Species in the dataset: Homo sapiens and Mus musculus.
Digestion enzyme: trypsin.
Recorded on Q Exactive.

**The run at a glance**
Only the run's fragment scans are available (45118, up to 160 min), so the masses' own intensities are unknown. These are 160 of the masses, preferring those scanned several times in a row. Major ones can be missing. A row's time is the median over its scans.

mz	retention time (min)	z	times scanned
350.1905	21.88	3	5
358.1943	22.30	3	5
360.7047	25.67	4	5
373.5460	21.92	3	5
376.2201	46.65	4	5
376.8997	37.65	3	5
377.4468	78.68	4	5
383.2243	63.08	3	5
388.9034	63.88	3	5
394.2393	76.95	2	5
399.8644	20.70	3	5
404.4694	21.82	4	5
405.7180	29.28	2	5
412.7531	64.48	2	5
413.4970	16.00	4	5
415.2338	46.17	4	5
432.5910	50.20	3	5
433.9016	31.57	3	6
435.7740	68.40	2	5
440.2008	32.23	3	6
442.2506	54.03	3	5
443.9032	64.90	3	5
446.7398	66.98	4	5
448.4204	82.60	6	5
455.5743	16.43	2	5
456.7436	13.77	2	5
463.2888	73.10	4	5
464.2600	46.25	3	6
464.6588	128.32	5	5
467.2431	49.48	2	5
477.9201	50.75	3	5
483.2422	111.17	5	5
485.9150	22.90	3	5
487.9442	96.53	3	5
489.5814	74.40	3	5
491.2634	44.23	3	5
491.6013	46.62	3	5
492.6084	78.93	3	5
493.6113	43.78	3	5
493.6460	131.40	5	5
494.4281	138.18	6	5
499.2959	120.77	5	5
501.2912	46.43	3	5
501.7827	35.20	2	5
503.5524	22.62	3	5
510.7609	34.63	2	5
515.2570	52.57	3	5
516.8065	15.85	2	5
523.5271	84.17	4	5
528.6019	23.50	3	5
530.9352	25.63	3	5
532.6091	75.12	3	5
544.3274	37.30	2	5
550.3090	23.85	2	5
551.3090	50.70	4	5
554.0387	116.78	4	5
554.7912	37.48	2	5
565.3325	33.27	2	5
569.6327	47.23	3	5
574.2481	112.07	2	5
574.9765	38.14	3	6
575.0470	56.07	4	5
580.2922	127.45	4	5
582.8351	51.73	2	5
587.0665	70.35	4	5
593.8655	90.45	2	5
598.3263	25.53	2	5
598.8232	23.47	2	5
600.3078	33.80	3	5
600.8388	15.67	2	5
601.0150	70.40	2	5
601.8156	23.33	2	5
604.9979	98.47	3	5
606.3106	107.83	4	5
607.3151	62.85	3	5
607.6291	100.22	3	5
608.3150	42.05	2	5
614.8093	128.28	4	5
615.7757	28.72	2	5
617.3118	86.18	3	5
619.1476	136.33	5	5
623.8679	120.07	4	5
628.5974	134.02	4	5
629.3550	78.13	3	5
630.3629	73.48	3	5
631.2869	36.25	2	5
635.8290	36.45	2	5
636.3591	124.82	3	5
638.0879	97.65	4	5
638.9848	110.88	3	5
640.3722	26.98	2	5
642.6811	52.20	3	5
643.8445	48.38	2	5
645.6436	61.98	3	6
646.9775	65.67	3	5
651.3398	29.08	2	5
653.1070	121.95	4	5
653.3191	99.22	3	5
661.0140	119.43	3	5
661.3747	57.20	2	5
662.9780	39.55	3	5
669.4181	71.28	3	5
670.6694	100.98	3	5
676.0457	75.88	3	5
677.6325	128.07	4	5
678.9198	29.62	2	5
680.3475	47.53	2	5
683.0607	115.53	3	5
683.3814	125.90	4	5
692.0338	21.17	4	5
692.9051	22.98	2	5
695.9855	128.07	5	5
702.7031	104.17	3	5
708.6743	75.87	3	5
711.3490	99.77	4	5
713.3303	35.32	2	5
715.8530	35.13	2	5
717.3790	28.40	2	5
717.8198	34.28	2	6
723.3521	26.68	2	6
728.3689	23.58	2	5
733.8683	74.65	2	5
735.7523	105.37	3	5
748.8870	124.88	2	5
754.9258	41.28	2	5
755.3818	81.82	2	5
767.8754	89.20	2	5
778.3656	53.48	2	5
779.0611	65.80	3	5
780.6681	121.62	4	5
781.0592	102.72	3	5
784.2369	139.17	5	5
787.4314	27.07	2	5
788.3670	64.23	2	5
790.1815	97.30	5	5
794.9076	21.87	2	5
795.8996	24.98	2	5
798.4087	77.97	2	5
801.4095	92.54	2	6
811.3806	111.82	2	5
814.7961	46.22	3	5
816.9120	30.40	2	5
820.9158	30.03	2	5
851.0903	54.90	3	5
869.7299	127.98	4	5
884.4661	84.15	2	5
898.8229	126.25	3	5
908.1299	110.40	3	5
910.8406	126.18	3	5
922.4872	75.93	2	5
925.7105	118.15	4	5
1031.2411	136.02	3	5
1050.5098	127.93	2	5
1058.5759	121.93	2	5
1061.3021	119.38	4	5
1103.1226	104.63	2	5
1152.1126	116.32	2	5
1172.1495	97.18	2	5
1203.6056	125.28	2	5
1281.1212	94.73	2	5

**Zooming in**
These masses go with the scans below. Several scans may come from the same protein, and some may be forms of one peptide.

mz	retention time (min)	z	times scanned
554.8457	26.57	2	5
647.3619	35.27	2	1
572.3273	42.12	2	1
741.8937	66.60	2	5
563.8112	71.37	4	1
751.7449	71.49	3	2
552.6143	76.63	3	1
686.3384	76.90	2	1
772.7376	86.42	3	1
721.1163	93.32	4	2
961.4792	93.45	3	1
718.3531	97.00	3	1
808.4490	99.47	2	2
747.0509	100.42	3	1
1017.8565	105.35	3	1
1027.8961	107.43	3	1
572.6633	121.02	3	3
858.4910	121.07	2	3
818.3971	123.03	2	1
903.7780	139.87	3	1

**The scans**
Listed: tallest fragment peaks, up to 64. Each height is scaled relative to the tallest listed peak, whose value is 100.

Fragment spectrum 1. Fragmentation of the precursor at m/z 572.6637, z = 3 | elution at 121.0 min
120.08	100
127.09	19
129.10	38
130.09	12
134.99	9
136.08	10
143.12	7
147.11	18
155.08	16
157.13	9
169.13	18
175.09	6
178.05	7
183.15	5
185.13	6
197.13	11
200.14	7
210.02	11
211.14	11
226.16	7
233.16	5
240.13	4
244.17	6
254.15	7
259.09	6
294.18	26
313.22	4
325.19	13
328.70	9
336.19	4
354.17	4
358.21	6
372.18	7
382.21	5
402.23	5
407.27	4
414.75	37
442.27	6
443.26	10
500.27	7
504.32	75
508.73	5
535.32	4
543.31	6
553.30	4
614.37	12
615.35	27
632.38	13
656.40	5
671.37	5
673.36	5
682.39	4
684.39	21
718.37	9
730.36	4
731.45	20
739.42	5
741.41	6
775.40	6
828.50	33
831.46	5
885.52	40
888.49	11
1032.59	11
Marked peaks: 120.08 -> immonium F, 127.09 -> internal GP-CO, 129.10 -> y1-H2O, 130.09 -> y1-NH3, 147.11 -> y1, 155.08 -> internal GP, 157.13 -> a2, 169.13 -> internal PV-CO, 183.15 -> internal PL-CO, 185.13 -> b2, 197.13 -> internal PV, 200.14 -> internal AK, 211.14 -> internal PL, 254.15 -> internal GPV, 259.09 -> internal EE, 294.18 -> y2, 313.22 -> b3, 325.19 -> internal PVQ, 354.17 -> internal EEI-H2O, 358.21 -> internal PLF, 372.18 -> internal EEI, 382.21 -> internal GPVQ, 407.27 -> y3, 414.75 -> y7++, 442.27 -> b4, 443.26 -> y8++, 500.27 -> internal KEEI, 504.32 -> y4, 535.32 -> internal PVQPL, 553.30 -> b5-H2O, 615.35 -> y5-NH3, 632.38 -> y5, 682.39 -> internal PVQPLF, 684.39 -> b6, 731.45 -> y6, 828.50 -> y7, 831.46 -> b7, 885.52 -> y8, 888.49 -> b8, 1032.59 -> y9
Interpretation: IAKEEIFGPVQPLFK [high]

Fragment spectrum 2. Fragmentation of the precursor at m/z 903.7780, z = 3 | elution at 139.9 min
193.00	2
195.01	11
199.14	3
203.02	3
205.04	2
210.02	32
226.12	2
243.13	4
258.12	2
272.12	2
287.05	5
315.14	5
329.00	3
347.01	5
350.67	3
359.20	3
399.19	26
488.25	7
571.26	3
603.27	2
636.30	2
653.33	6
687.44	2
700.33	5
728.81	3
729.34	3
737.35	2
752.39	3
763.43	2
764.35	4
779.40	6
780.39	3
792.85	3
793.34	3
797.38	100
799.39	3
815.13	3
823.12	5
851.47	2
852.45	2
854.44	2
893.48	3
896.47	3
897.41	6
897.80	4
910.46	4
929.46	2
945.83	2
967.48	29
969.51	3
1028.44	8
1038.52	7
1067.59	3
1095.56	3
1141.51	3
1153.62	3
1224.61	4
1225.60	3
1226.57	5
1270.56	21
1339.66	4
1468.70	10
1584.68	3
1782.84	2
Marked peaks: 199.14 -> b2, 226.12 -> internal PGA, 243.13 -> internal IE, 272.12 -> internal AAE, 350.67 -> y6++, 359.20 -> y3, 399.19 -> y7++, 488.25 -> y4, 603.27 -> y5, 700.33 -> y6, 797.38 -> y7, 910.46 -> y8, 967.48 -> y9, 1038.52 -> y10, 1226.57 -> b12, 1339.66 -> b13, 1468.70 -> b14
Interpretation: VVPGAAENIEDMLEW[+15.9949]AGIPPDESPR via the M+1 peak [medium]; else VVPGAAENIEDM[+15.9949]LEWAGIPPDESPR via the M+1 peak [very low]

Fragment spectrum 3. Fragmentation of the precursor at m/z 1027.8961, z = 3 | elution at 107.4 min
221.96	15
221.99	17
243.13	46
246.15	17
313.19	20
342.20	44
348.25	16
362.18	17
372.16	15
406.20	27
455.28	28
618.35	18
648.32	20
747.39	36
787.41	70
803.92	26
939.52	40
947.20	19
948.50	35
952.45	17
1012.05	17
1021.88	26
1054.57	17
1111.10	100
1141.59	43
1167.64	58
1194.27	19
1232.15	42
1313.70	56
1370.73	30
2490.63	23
Marked peaks: 243.13 -> b2, 342.20 -> b3, 406.20 -> internal LYE, 455.28 -> b4, 618.35 -> b5, 747.39 -> b6, 787.41 -> y7, 939.52 -> b8-H2O, 1012.05 -> y19++, 1021.88 -> parent-NH3+++, 1054.57 -> y10, 1111.10 -> y21++, 1141.59 -> y11, 1167.64 -> y22++, 1232.15 -> y23++, 1313.70 -> y24++
Interpretation: ELVLYEIPTKPGEKKDVSGPLPPAYSPR via the M+1 peak [fairly high]

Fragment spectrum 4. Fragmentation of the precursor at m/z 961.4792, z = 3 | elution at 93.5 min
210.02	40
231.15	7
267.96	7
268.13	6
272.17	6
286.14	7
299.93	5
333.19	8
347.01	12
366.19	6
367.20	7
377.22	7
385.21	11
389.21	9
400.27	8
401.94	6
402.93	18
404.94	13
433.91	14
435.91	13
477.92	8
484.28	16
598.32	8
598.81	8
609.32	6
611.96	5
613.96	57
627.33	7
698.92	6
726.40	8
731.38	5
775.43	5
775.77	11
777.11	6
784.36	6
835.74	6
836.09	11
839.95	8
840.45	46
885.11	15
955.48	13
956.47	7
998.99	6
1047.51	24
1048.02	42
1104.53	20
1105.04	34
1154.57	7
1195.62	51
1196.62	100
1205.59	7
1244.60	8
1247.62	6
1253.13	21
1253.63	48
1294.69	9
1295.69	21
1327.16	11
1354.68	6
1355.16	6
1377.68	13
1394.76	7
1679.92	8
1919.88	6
Marked peaks: 268.13 -> internal GEV-H2O, 286.14 -> internal GEV, 366.19 -> y6++, 377.22 -> b3, 389.21 -> y3, 731.38 -> y6, 885.11 -> y25+++, 955.48 -> parent-H2O+++, 998.99 -> y19++, 1047.51 -> y20++, 1048.02 -> y20++ iso1, 1105.04 -> y21++, 1154.57 -> b22++, 1244.60 -> y24-H2O++, 1247.62 -> b24++, 1253.63 -> y24++, 1327.16 -> y25++, 1354.68 -> b26++, 1377.68 -> y26++
Interpretation: KTFPTVN[+0.9840]PTTGEVIGHVAEGDRADVDR [medium]

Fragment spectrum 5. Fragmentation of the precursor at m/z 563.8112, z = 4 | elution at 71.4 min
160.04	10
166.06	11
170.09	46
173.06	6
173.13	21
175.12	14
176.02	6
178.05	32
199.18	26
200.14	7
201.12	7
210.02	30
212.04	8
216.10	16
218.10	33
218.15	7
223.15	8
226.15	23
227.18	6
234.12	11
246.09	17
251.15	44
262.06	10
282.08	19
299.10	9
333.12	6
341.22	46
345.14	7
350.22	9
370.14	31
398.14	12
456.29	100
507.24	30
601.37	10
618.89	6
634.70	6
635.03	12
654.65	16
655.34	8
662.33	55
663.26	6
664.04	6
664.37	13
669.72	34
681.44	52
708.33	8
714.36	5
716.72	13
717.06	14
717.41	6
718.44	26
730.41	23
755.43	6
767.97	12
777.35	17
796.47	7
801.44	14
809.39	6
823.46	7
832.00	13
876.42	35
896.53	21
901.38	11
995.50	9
Marked peaks: 175.12 -> y1, 218.10 -> a2, 246.09 -> b2, 333.12 -> b3, 341.22 -> y6++, 345.14 -> internal SQE, 456.29 -> y4, 618.89 -> y11++, 669.72 -> y18+++, 681.44 -> y6, 718.44 -> y13++, 767.97 -> y14++, 796.47 -> y7, 832.00 -> y15++, 896.53 -> y16++
Interpretation: NMSQEQVAQKLAKDPKPAIR [high]

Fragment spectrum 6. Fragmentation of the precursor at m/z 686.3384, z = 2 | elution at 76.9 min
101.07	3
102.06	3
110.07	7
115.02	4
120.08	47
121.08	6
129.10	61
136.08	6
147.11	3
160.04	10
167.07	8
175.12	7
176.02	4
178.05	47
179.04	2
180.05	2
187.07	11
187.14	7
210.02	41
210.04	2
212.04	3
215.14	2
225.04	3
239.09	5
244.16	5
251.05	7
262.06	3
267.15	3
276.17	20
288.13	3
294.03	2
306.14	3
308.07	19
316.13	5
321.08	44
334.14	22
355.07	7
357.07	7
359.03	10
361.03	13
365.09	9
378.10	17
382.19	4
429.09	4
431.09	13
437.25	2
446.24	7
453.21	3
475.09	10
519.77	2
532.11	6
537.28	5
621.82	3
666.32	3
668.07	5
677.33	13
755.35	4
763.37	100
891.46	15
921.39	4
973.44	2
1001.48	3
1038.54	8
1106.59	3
Marked peaks: 101.07 -> immonium Q, 102.06 -> a1, 120.08 -> immonium F, 136.08 -> immonium Y, 175.12 -> y1, 187.07 -> b2, 306.14 -> a3, 316.13 -> b3-H2O, 334.14 -> b3, 382.19 -> y6++, 446.24 -> y7++, 519.77 -> y8++, 537.28 -> y4, 621.82 -> y10++, 666.32 -> y5, 677.33 -> parent-H2O++, 763.37 -> y6, 891.46 -> y7, 1038.54 -> y8
Interpretation: EGFFKPEYQAR [high]

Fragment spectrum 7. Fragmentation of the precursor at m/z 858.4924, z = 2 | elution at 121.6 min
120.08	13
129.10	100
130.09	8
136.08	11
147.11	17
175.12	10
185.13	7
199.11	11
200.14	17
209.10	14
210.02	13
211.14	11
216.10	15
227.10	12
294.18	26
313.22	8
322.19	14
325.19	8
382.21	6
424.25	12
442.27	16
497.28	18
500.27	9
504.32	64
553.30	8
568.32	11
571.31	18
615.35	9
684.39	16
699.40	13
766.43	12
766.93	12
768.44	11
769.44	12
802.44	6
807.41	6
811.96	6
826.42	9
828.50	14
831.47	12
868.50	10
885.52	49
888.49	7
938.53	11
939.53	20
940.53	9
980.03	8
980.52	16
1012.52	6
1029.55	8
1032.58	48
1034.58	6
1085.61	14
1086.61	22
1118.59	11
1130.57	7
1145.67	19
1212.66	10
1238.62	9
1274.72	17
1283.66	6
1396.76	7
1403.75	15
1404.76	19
The same neutral mass as scan 1, in a different charge state. Recurring here: that scan's b7, b8, y1, y2, y4, y7, y8 and y9.
Marked peaks: 120.08 -> immonium F, 129.10 -> y1-H2O, 130.09 -> y1-NH3, 147.11 -> y1, 185.13 -> b2, 200.14 -> internal AK, 211.14 -> internal PL, 294.18 -> y2, 313.22 -> b3, 325.19 -> internal PVQ, 382.21 -> internal GPVQ, 424.25 -> b4-H2O, 442.27 -> b4, 500.27 -> internal KEEI, 504.32 -> y4, 553.30 -> b5-H2O, 571.31 -> b5, 615.35 -> y5-NH3, 684.39 -> b6, 766.43 -> y13++, 766.93 -> y13++ iso1, 828.50 -> y7, 831.47 -> b7, 868.50 -> y8-NH3, 885.52 -> y8, 888.49 -> b8, 1032.58 -> y9, 1145.67 -> y10, 1212.66 -> b11, 1274.72 -> y11, 1403.75 -> y12, 1404.76 -> y12 iso1
Interpretation: IAKEEIFGPVQPLFK [high]

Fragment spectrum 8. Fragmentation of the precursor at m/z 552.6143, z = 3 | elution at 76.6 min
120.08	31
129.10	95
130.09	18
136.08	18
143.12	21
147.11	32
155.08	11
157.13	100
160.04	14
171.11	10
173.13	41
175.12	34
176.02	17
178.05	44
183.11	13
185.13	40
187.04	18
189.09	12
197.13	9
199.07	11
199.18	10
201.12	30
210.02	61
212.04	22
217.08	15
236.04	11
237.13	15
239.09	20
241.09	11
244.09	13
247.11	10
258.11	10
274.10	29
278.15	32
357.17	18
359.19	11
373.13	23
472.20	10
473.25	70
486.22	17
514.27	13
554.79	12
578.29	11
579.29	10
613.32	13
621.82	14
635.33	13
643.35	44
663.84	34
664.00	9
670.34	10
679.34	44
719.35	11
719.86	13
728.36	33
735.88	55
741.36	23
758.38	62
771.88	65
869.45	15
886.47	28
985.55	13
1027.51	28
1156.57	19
Marked peaks: 129.10 -> y1-H2O, 130.09 -> y1-NH3, 136.08 -> immonium Y, 147.11 -> y1, 173.13 -> a2, 183.11 -> b2-H2O, 201.12 -> b2, 274.10 -> internal SEG, 278.15 -> y2, 357.17 -> internal GLEG, 514.27 -> y9++, 578.29 -> y5, 635.33 -> y11++, 663.84 -> y12++, 719.35 -> y13-H2O++, 719.86 -> y13-H2O++ iso1, 728.36 -> y13++, 741.36 -> y6, 771.88 -> y14++, 869.45 -> y7, 1027.51 -> y9, 1156.57 -> y10
Interpretation: LSEGLEGTKYSNVMK [high]

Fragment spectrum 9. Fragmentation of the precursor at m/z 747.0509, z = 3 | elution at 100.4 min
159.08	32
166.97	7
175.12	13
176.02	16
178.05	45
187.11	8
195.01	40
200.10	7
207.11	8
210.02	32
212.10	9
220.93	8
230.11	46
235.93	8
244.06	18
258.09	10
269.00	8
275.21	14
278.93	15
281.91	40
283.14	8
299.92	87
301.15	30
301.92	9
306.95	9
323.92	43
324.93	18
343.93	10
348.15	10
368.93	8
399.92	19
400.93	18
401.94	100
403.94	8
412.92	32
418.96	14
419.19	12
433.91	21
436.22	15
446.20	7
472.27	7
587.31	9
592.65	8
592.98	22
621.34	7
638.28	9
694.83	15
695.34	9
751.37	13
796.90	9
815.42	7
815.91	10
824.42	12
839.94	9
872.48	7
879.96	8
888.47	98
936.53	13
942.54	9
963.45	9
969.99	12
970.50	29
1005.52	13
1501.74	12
Marked peaks: 159.08 -> b2, 200.10 -> internal GAA, 212.10 -> b3-H2O, 230.11 -> b3, 275.21 -> y2, 283.14 -> b4-H2O, 301.15 -> b4, 446.20 -> b5-H2O, 839.94 -> y13++, 888.47 -> y14++, 969.99 -> y15++, 1005.52 -> y16++
Interpretation: TGAAYPC[+57.0215]FC[+57.0215]SPQRLELLKK [fairly high]

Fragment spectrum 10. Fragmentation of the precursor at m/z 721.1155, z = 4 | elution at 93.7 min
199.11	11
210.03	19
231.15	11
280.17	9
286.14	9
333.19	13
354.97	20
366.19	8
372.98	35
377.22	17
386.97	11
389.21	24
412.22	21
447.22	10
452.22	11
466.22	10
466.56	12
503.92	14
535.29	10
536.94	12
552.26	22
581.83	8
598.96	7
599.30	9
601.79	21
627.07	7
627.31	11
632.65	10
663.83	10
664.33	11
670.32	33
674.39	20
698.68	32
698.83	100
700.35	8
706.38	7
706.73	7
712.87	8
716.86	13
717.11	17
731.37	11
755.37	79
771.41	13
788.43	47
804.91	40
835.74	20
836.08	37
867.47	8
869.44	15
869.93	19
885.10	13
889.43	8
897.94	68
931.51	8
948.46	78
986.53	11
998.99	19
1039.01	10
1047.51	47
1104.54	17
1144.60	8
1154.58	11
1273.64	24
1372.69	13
Marked peaks: 199.11 -> internal PT, 286.14 -> internal GEV, 366.19 -> y6++, 377.22 -> b3, 389.21 -> y3, 412.22 -> internal PTVN, 447.22 -> y12+++, 452.22 -> y8++, 466.22 -> y13+++, 466.56 -> y13+++ iso1, 503.92 -> y14+++, 535.29 -> b10-H2O++, 536.94 -> y15+++, 552.26 -> y10++, 598.96 -> y17+++, 599.30 -> y17+++ iso1, 601.79 -> y11++, 627.07 -> y24++++, 627.31 -> y24++++ iso1, 632.65 -> y18+++, 663.83 -> y25++++, 670.32 -> y12++, 674.39 -> b6, 698.68 -> y20+++, 698.83 -> y13++, 716.86 -> parent-NH3++++, 717.11 -> parent-NH3++++ iso1, 731.37 -> y6, 755.37 -> y14++, 771.41 -> b7-NH3, 788.43 -> b7, 804.91 -> y15++, 835.74 -> y24+++, 836.08 -> y24+++ iso1, 867.47 -> b8-H2O, 869.44 -> y16++, 869.93 -> y16++ iso1, 889.43 -> y17-NH3++, 897.94 -> y17++, 948.46 -> y18++, 986.53 -> b9, 998.99 -> y19++, 1047.51 -> y20++, 1104.54 -> y21++, 1144.60 -> b11, 1273.64 -> b12
Interpretation: KTFPTVNPTTGEVIGHVAEGDRADVDR [high]

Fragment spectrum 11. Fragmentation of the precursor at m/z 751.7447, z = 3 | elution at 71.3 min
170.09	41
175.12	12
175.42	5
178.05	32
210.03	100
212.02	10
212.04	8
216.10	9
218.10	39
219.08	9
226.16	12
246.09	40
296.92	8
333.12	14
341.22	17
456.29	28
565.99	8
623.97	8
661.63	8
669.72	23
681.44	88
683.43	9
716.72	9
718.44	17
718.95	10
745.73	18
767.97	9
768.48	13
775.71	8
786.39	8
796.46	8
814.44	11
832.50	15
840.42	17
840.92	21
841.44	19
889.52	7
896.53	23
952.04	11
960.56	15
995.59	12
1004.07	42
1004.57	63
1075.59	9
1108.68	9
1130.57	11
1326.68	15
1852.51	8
Marked peaks: 175.12 -> y1, 216.10 -> internal SQ, 218.10 -> a2, 219.08 -> internal MS, 226.16 -> internal PK, 246.09 -> b2, 333.12 -> b3, 341.22 -> y6++, 456.29 -> y4, 681.44 -> y6, 718.44 -> y13++, 745.73 -> parent-NH3+++, 767.97 -> y14++, 768.48 -> y14++ iso1, 786.39 -> b14++, 796.46 -> y7, 896.53 -> y16++, 952.04 -> y17-NH3++, 960.56 -> y17++, 995.59 -> y9, 1004.07 -> y18++, 1004.57 -> y18++ iso1, 1108.68 -> y10
Interpretation: NMSQEQVAQKLAKDPKPAIR via the M+1 peak [high]

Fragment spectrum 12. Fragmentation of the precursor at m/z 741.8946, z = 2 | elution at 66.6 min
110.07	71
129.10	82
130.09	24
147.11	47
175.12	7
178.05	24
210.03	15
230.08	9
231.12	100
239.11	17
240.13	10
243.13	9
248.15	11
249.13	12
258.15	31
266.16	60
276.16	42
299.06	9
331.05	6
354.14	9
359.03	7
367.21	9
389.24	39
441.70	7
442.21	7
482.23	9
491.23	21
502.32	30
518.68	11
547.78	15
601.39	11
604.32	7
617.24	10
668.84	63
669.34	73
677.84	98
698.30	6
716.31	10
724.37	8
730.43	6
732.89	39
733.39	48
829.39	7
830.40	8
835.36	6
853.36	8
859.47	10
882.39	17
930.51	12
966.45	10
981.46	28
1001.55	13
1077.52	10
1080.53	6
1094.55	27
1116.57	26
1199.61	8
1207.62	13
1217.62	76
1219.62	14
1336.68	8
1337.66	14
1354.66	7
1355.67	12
Marked peaks: 110.07 -> immonium H, 129.10 -> y1-H2O, 130.09 -> y1-NH3, 147.11 -> y1, 239.11 -> internal HT, 243.13 -> internal LE, 248.15 -> b2-H2O, 249.13 -> b2-NH3, 258.15 -> y2-H2O, 266.16 -> b2, 276.16 -> y2, 354.14 -> internal HTD, 367.21 -> b3, 389.24 -> y3, 441.70 -> b8++, 442.21 -> b8++ iso1, 482.23 -> b4, 491.23 -> b9++, 502.32 -> y4, 547.78 -> b10++, 601.39 -> y5, 604.32 -> b11++, 668.84 -> b12++, 669.34 -> y12-NH3++, 677.84 -> y12++, 730.43 -> y6, 732.89 -> parent-H2O++, 733.39 -> parent-NH3++, 859.47 -> y7, 882.39 -> b8, 930.51 -> y8, 981.46 -> b9, 1001.55 -> y9, 1077.52 -> b10-NH3, 1094.55 -> b10, 1116.57 -> y10, 1199.61 -> y11-H2O, 1207.62 -> b11, 1217.62 -> y11, 1336.68 -> b12, 1337.66 -> y12-NH3, 1354.66 -> y12
Interpretation: KHTDAAEEVLLEK [high]

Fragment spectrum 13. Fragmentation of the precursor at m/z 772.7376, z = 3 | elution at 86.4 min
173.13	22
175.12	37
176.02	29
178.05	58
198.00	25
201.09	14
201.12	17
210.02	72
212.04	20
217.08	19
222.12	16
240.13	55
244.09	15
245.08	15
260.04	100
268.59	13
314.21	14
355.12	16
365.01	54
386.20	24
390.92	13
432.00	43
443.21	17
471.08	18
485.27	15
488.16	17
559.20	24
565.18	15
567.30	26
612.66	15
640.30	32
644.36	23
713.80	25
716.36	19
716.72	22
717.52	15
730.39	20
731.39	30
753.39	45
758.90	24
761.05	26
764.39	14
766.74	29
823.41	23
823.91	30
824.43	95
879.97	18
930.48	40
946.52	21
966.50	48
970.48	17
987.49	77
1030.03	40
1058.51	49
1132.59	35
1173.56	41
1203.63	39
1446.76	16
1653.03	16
Marked peaks: 240.13 -> b2-H2O, 386.20 -> b3, 644.36 -> y6, 731.39 -> y7, 758.90 -> y15++, 766.74 -> parent-H2O+++, 823.41 -> y16++, 823.91 -> y16++ iso1, 879.97 -> y17++, 930.48 -> y18++, 946.52 -> y9, 1030.03 -> y20++, 1132.59 -> y11, 1203.63 -> y12
Interpretation: EKQATLEAEIAGESKSPAESIK [high]

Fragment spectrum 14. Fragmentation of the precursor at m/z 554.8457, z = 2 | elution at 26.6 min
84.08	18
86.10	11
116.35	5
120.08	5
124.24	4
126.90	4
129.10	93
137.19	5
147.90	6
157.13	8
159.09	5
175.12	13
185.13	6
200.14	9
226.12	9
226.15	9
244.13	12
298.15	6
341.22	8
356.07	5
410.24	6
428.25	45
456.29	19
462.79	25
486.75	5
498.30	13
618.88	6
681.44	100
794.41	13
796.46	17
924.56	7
Compared with scan 5, this peptide measures about 1143.54 Da lighter. Recurring here: that scan's y1, y4, y6, y6++ and y7.
Marked peaks: 84.08 -> immonium K-NH3, 86.10 -> immonium L/I, 157.13 -> a2, 175.12 -> y1, 185.13 -> b2, 200.14 -> internal AK, 226.15 -> internal PK, 244.13 -> internal KD, 341.22 -> y6++, 410.24 -> b4-H2O, 428.25 -> b4, 456.29 -> y4, 462.79 -> y8++, 498.30 -> y9++, 681.44 -> y6, 796.46 -> y7, 924.56 -> y8
Interpretation: LAKDPKPAIR [high]

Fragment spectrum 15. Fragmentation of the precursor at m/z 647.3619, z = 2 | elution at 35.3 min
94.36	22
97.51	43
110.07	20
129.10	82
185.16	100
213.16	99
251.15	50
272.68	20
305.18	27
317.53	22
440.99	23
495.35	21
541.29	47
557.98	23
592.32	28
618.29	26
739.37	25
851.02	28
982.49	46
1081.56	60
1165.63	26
Marked peaks: 129.10 -> y1-H2O, 185.16 -> a2, 213.16 -> b2, 305.18 -> y3, 541.29 -> y9++, 739.37 -> y6, 982.49 -> y8, 1081.56 -> y9
Interpretation: VIVDKYRDGTK [fairly high]

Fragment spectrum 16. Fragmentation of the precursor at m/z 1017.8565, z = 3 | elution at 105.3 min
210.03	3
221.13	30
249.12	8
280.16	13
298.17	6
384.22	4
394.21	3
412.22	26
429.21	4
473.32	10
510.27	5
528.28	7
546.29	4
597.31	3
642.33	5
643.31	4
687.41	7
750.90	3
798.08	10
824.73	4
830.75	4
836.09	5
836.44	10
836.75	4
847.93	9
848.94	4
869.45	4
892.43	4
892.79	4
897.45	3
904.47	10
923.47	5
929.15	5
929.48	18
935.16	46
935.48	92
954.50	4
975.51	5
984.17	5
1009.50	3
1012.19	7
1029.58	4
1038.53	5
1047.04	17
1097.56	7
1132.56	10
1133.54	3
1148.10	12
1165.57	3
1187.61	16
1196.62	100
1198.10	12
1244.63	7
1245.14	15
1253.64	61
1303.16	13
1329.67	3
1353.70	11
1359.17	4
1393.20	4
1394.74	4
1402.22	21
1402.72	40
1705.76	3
Marked peaks: 221.13 -> a2, 249.12 -> b2, 280.16 -> internal PTV-H2O, 298.17 -> internal PTV, 412.22 -> internal PTVN, 429.21 -> b4-H2O, 473.32 -> y4, 528.28 -> b5-H2O, 546.29 -> b5, 642.33 -> b6-H2O, 643.31 -> b6-NH3, 687.41 -> y6, 750.90 -> y14++, 847.93 -> y16++, 904.47 -> y17++, 984.17 -> y28+++, 1012.19 -> parent-NH3+++, 1029.58 -> y9, 1038.53 -> y20-NH3++, 1047.04 -> y20++, 1097.56 -> y21++, 1148.10 -> y22++, 1187.61 -> y23-H2O++, 1196.62 -> y23++, 1244.63 -> b12, 1245.14 -> y24-NH3++, 1253.64 -> y24++, 1303.16 -> y25++, 1353.70 -> y26++, 1359.17 -> b26-H2O++, 1393.20 -> y27-H2O++, 1402.22 -> y27++, 1402.72 -> y27++ iso1
Interpretation: TFPTVNPTTGEVIGHVAEGDRADVDRAVK [high]

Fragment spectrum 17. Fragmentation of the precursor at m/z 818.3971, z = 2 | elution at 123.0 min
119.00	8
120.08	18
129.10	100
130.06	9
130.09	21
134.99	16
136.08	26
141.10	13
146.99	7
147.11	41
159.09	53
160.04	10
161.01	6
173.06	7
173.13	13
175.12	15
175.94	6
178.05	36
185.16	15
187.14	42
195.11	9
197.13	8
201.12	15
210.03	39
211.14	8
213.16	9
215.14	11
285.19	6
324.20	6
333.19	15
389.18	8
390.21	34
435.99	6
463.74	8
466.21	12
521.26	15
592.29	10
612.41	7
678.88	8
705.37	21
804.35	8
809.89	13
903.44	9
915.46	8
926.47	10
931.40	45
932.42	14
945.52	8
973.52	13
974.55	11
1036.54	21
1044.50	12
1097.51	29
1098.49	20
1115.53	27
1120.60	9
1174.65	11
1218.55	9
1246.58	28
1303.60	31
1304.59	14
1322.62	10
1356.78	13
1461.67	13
Marked peaks: 129.10 -> y1-H2O, 130.09 -> y1-NH3, 147.11 -> y1, 159.09 -> immonium W, 333.19 -> y2, 390.21 -> y3, 466.21 -> b7++, 521.26 -> y4, 592.29 -> y5, 705.37 -> y6, 809.89 -> parent-NH3++, 931.40 -> b7, 1044.50 -> b8, 1097.51 -> b9-H2O, 1098.49 -> b9-NH3, 1115.53 -> b9, 1246.58 -> b10, 1303.60 -> b11
Interpretation: LWDRNMDIAMGWK [fairly high]

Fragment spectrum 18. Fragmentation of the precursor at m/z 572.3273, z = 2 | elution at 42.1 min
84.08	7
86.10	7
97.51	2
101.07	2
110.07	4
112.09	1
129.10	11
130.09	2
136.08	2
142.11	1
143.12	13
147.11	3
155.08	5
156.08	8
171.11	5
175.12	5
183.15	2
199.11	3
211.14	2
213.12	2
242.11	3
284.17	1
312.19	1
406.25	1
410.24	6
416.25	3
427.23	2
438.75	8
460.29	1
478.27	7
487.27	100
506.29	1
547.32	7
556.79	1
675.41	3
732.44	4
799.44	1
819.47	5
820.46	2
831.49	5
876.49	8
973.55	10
Marked peaks: 84.08 -> immonium K-NH3, 86.10 -> immonium L/I, 112.09 -> immonium R-NH3, 143.12 -> a2, 155.08 -> internal PG, 171.11 -> b2, 175.12 -> y1, 183.15 -> internal LP-CO, 211.14 -> internal LP, 242.11 -> internal PGS, 410.24 -> y8++, 427.23 -> internal PGSGK, 438.75 -> y9++, 460.29 -> y4, 478.27 -> y10-H2O++, 487.27 -> y10++, 547.32 -> y5, 675.41 -> y6, 732.44 -> y7, 819.47 -> y8, 876.49 -> y9, 973.55 -> y10
Interpretation: GLPGSGKSTLAR [high]

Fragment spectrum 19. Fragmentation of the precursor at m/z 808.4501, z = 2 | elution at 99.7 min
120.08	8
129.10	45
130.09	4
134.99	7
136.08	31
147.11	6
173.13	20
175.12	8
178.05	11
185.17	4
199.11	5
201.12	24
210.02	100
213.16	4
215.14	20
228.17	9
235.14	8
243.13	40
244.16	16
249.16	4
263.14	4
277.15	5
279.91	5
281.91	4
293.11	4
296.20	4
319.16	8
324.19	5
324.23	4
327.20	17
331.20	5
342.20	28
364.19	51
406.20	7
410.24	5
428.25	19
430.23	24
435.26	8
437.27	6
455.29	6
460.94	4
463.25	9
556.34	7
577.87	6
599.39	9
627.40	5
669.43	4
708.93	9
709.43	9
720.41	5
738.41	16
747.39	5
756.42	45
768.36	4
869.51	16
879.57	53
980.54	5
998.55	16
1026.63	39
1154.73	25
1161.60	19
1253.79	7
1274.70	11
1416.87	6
Marked peaks: 129.10 -> y1-H2O, 130.09 -> y1-NH3, 136.08 -> immonium Y, 147.11 -> y1, 215.14 -> a2, 243.13 -> b2, 324.19 -> b3-H2O, 327.20 -> internal PTK, 342.20 -> b3, 406.20 -> internal LYE, 430.23 -> y4, 435.26 -> y8++, 437.27 -> b4-H2O, 455.29 -> b4, 738.41 -> y7-H2O, 747.39 -> b6, 756.42 -> y7, 869.51 -> y8, 980.54 -> y9-H2O, 998.55 -> y9, 1274.70 -> y11
Interpretation: ELVLYEIPTKPGEK [high]
Probable co-eluting peptide: SIYVKFPLLKPSPK (2+, m/z 808.99): 201.12 -> b2, 244.16 -> y2, 331.20 -> y3, 364.19 -> b3, 428.25 -> y4, 463.25 -> b4, 556.34 -> y5, 669.43 -> y6, 879.57 -> y8, 1026.63 -> y9, 1154.73 -> y10, 1253.79 -> y11, 1416.87 -> y12

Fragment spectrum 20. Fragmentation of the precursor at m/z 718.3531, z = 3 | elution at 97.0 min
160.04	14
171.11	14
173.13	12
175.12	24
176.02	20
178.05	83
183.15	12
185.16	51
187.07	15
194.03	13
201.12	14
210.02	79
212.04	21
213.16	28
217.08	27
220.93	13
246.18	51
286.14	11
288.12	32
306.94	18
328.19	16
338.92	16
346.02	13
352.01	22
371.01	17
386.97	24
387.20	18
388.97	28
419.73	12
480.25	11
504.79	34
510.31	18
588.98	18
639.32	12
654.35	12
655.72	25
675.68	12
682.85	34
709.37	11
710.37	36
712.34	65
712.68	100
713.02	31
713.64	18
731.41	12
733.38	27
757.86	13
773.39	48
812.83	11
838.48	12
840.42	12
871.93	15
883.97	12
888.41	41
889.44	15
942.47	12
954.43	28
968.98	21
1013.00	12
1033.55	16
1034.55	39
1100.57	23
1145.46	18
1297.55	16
Marked peaks: 217.08 -> b2, 246.18 -> y2, 286.14 -> internal DGL, 419.73 -> y7++, 504.79 -> y9++, 710.37 -> y6, 712.34 -> parent-H2O+++, 712.68 -> parent-NH3+++, 757.86 -> b15++, 954.43 -> b18++, 968.98 -> y18++, 1145.46 -> b11, 1297.55 -> b13-H2O
Interpretation: ESGN[+0.9840]GRELGEDGLKAYTEVK [low]

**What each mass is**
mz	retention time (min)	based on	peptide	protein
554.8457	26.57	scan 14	LAKDPKPAIR	EARS2
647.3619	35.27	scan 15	VIVDKYRDGTK	CNP
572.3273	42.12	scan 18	GLPGSGKSTLAR	CNP
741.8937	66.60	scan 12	KHTDAAEEVLLEK	HIBCH
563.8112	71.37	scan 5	NMSQEQVAQKLAKDPKPAIR	EARS2
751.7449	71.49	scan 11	NMSQEQVAQKLAKDPKPAIR via the M+1 peak	EARS2
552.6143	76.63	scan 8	LSEGLEGTKYSNVMK	EARS2
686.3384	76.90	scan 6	EGFFKPEYQAR	VARS2
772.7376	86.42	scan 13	EKQATLEAEIAGESKSPAESIK	VARS2
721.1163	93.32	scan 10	KTFPTVNPTTGEVIGHVAEGDRADVDR	ALDH1B1
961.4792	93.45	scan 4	KTFPTVN[+0.9840]PTTGEVIGHVAEGDRADVDR (uncertain)	ALDH1B1, if the peptide is right
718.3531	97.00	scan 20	ESGN[+0.9840]GRELGEDGLKAYTEVK (only a guess)	ALDH1B1, if the peptide is right
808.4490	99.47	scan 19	ELVLYEIPTKPGEK	VARS2
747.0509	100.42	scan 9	TGAAYPC[+57.0215]FC[+57.0215]SPQRLELLKK	EARS2
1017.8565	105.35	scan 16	TFPTVNPTTGEVIGHVAEGDRADVDRAVK	ALDH1B1
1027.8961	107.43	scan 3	ELVLYEIPTKPGEKKDVSGPLPPAYSPR via the M+1 peak	VARS2
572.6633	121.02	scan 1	IAKEEIFGPVQPLFK	ALDH1B1
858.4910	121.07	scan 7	IAKEEIFGPVQPLFK	ALDH1B1
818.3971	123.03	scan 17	LWDRNMDIAMGWK	TRMT10C
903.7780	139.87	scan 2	VVPGAAENIEDMLEW[+15.9949]AGIPPDESPR via the M+1 peak (site uncertain)	EARS2

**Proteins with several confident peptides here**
- Scans 1, 7, 10 and 16: 3 peptides of Aldehyde dehydrogenase X, mitochondrial (ALDH1B1, P30837). These scans cover residues 52-81 and 412-426 of its 517 residues. Scans 4 and 20 may belong here too.
- Scans 2, 5, 8, 9, 11 and 14: 5 peptides of Nondiscriminating glutamyl-tRNA synthetase EARS2, mitochondrial (EARS2, Q5JPH6). These scans cover residues 83-107, 134-152, 169-188 and 472-486 of its 523 residues.
- Scans 3, 6, 13 and 19: 4 peptides of Valine--tRNA ligase, mitochondrial (VARS2, Q5ST30). These scans cover residues 53-74, 80-107 and 120-130 of its 1063 residues.
- Scans 15 and 18: 2 peptides of 2',3'-cyclic-nucleotide 3'-phosphodiesterase (CNP, P09543). These scans cover residues 57-79 of its 421 residues.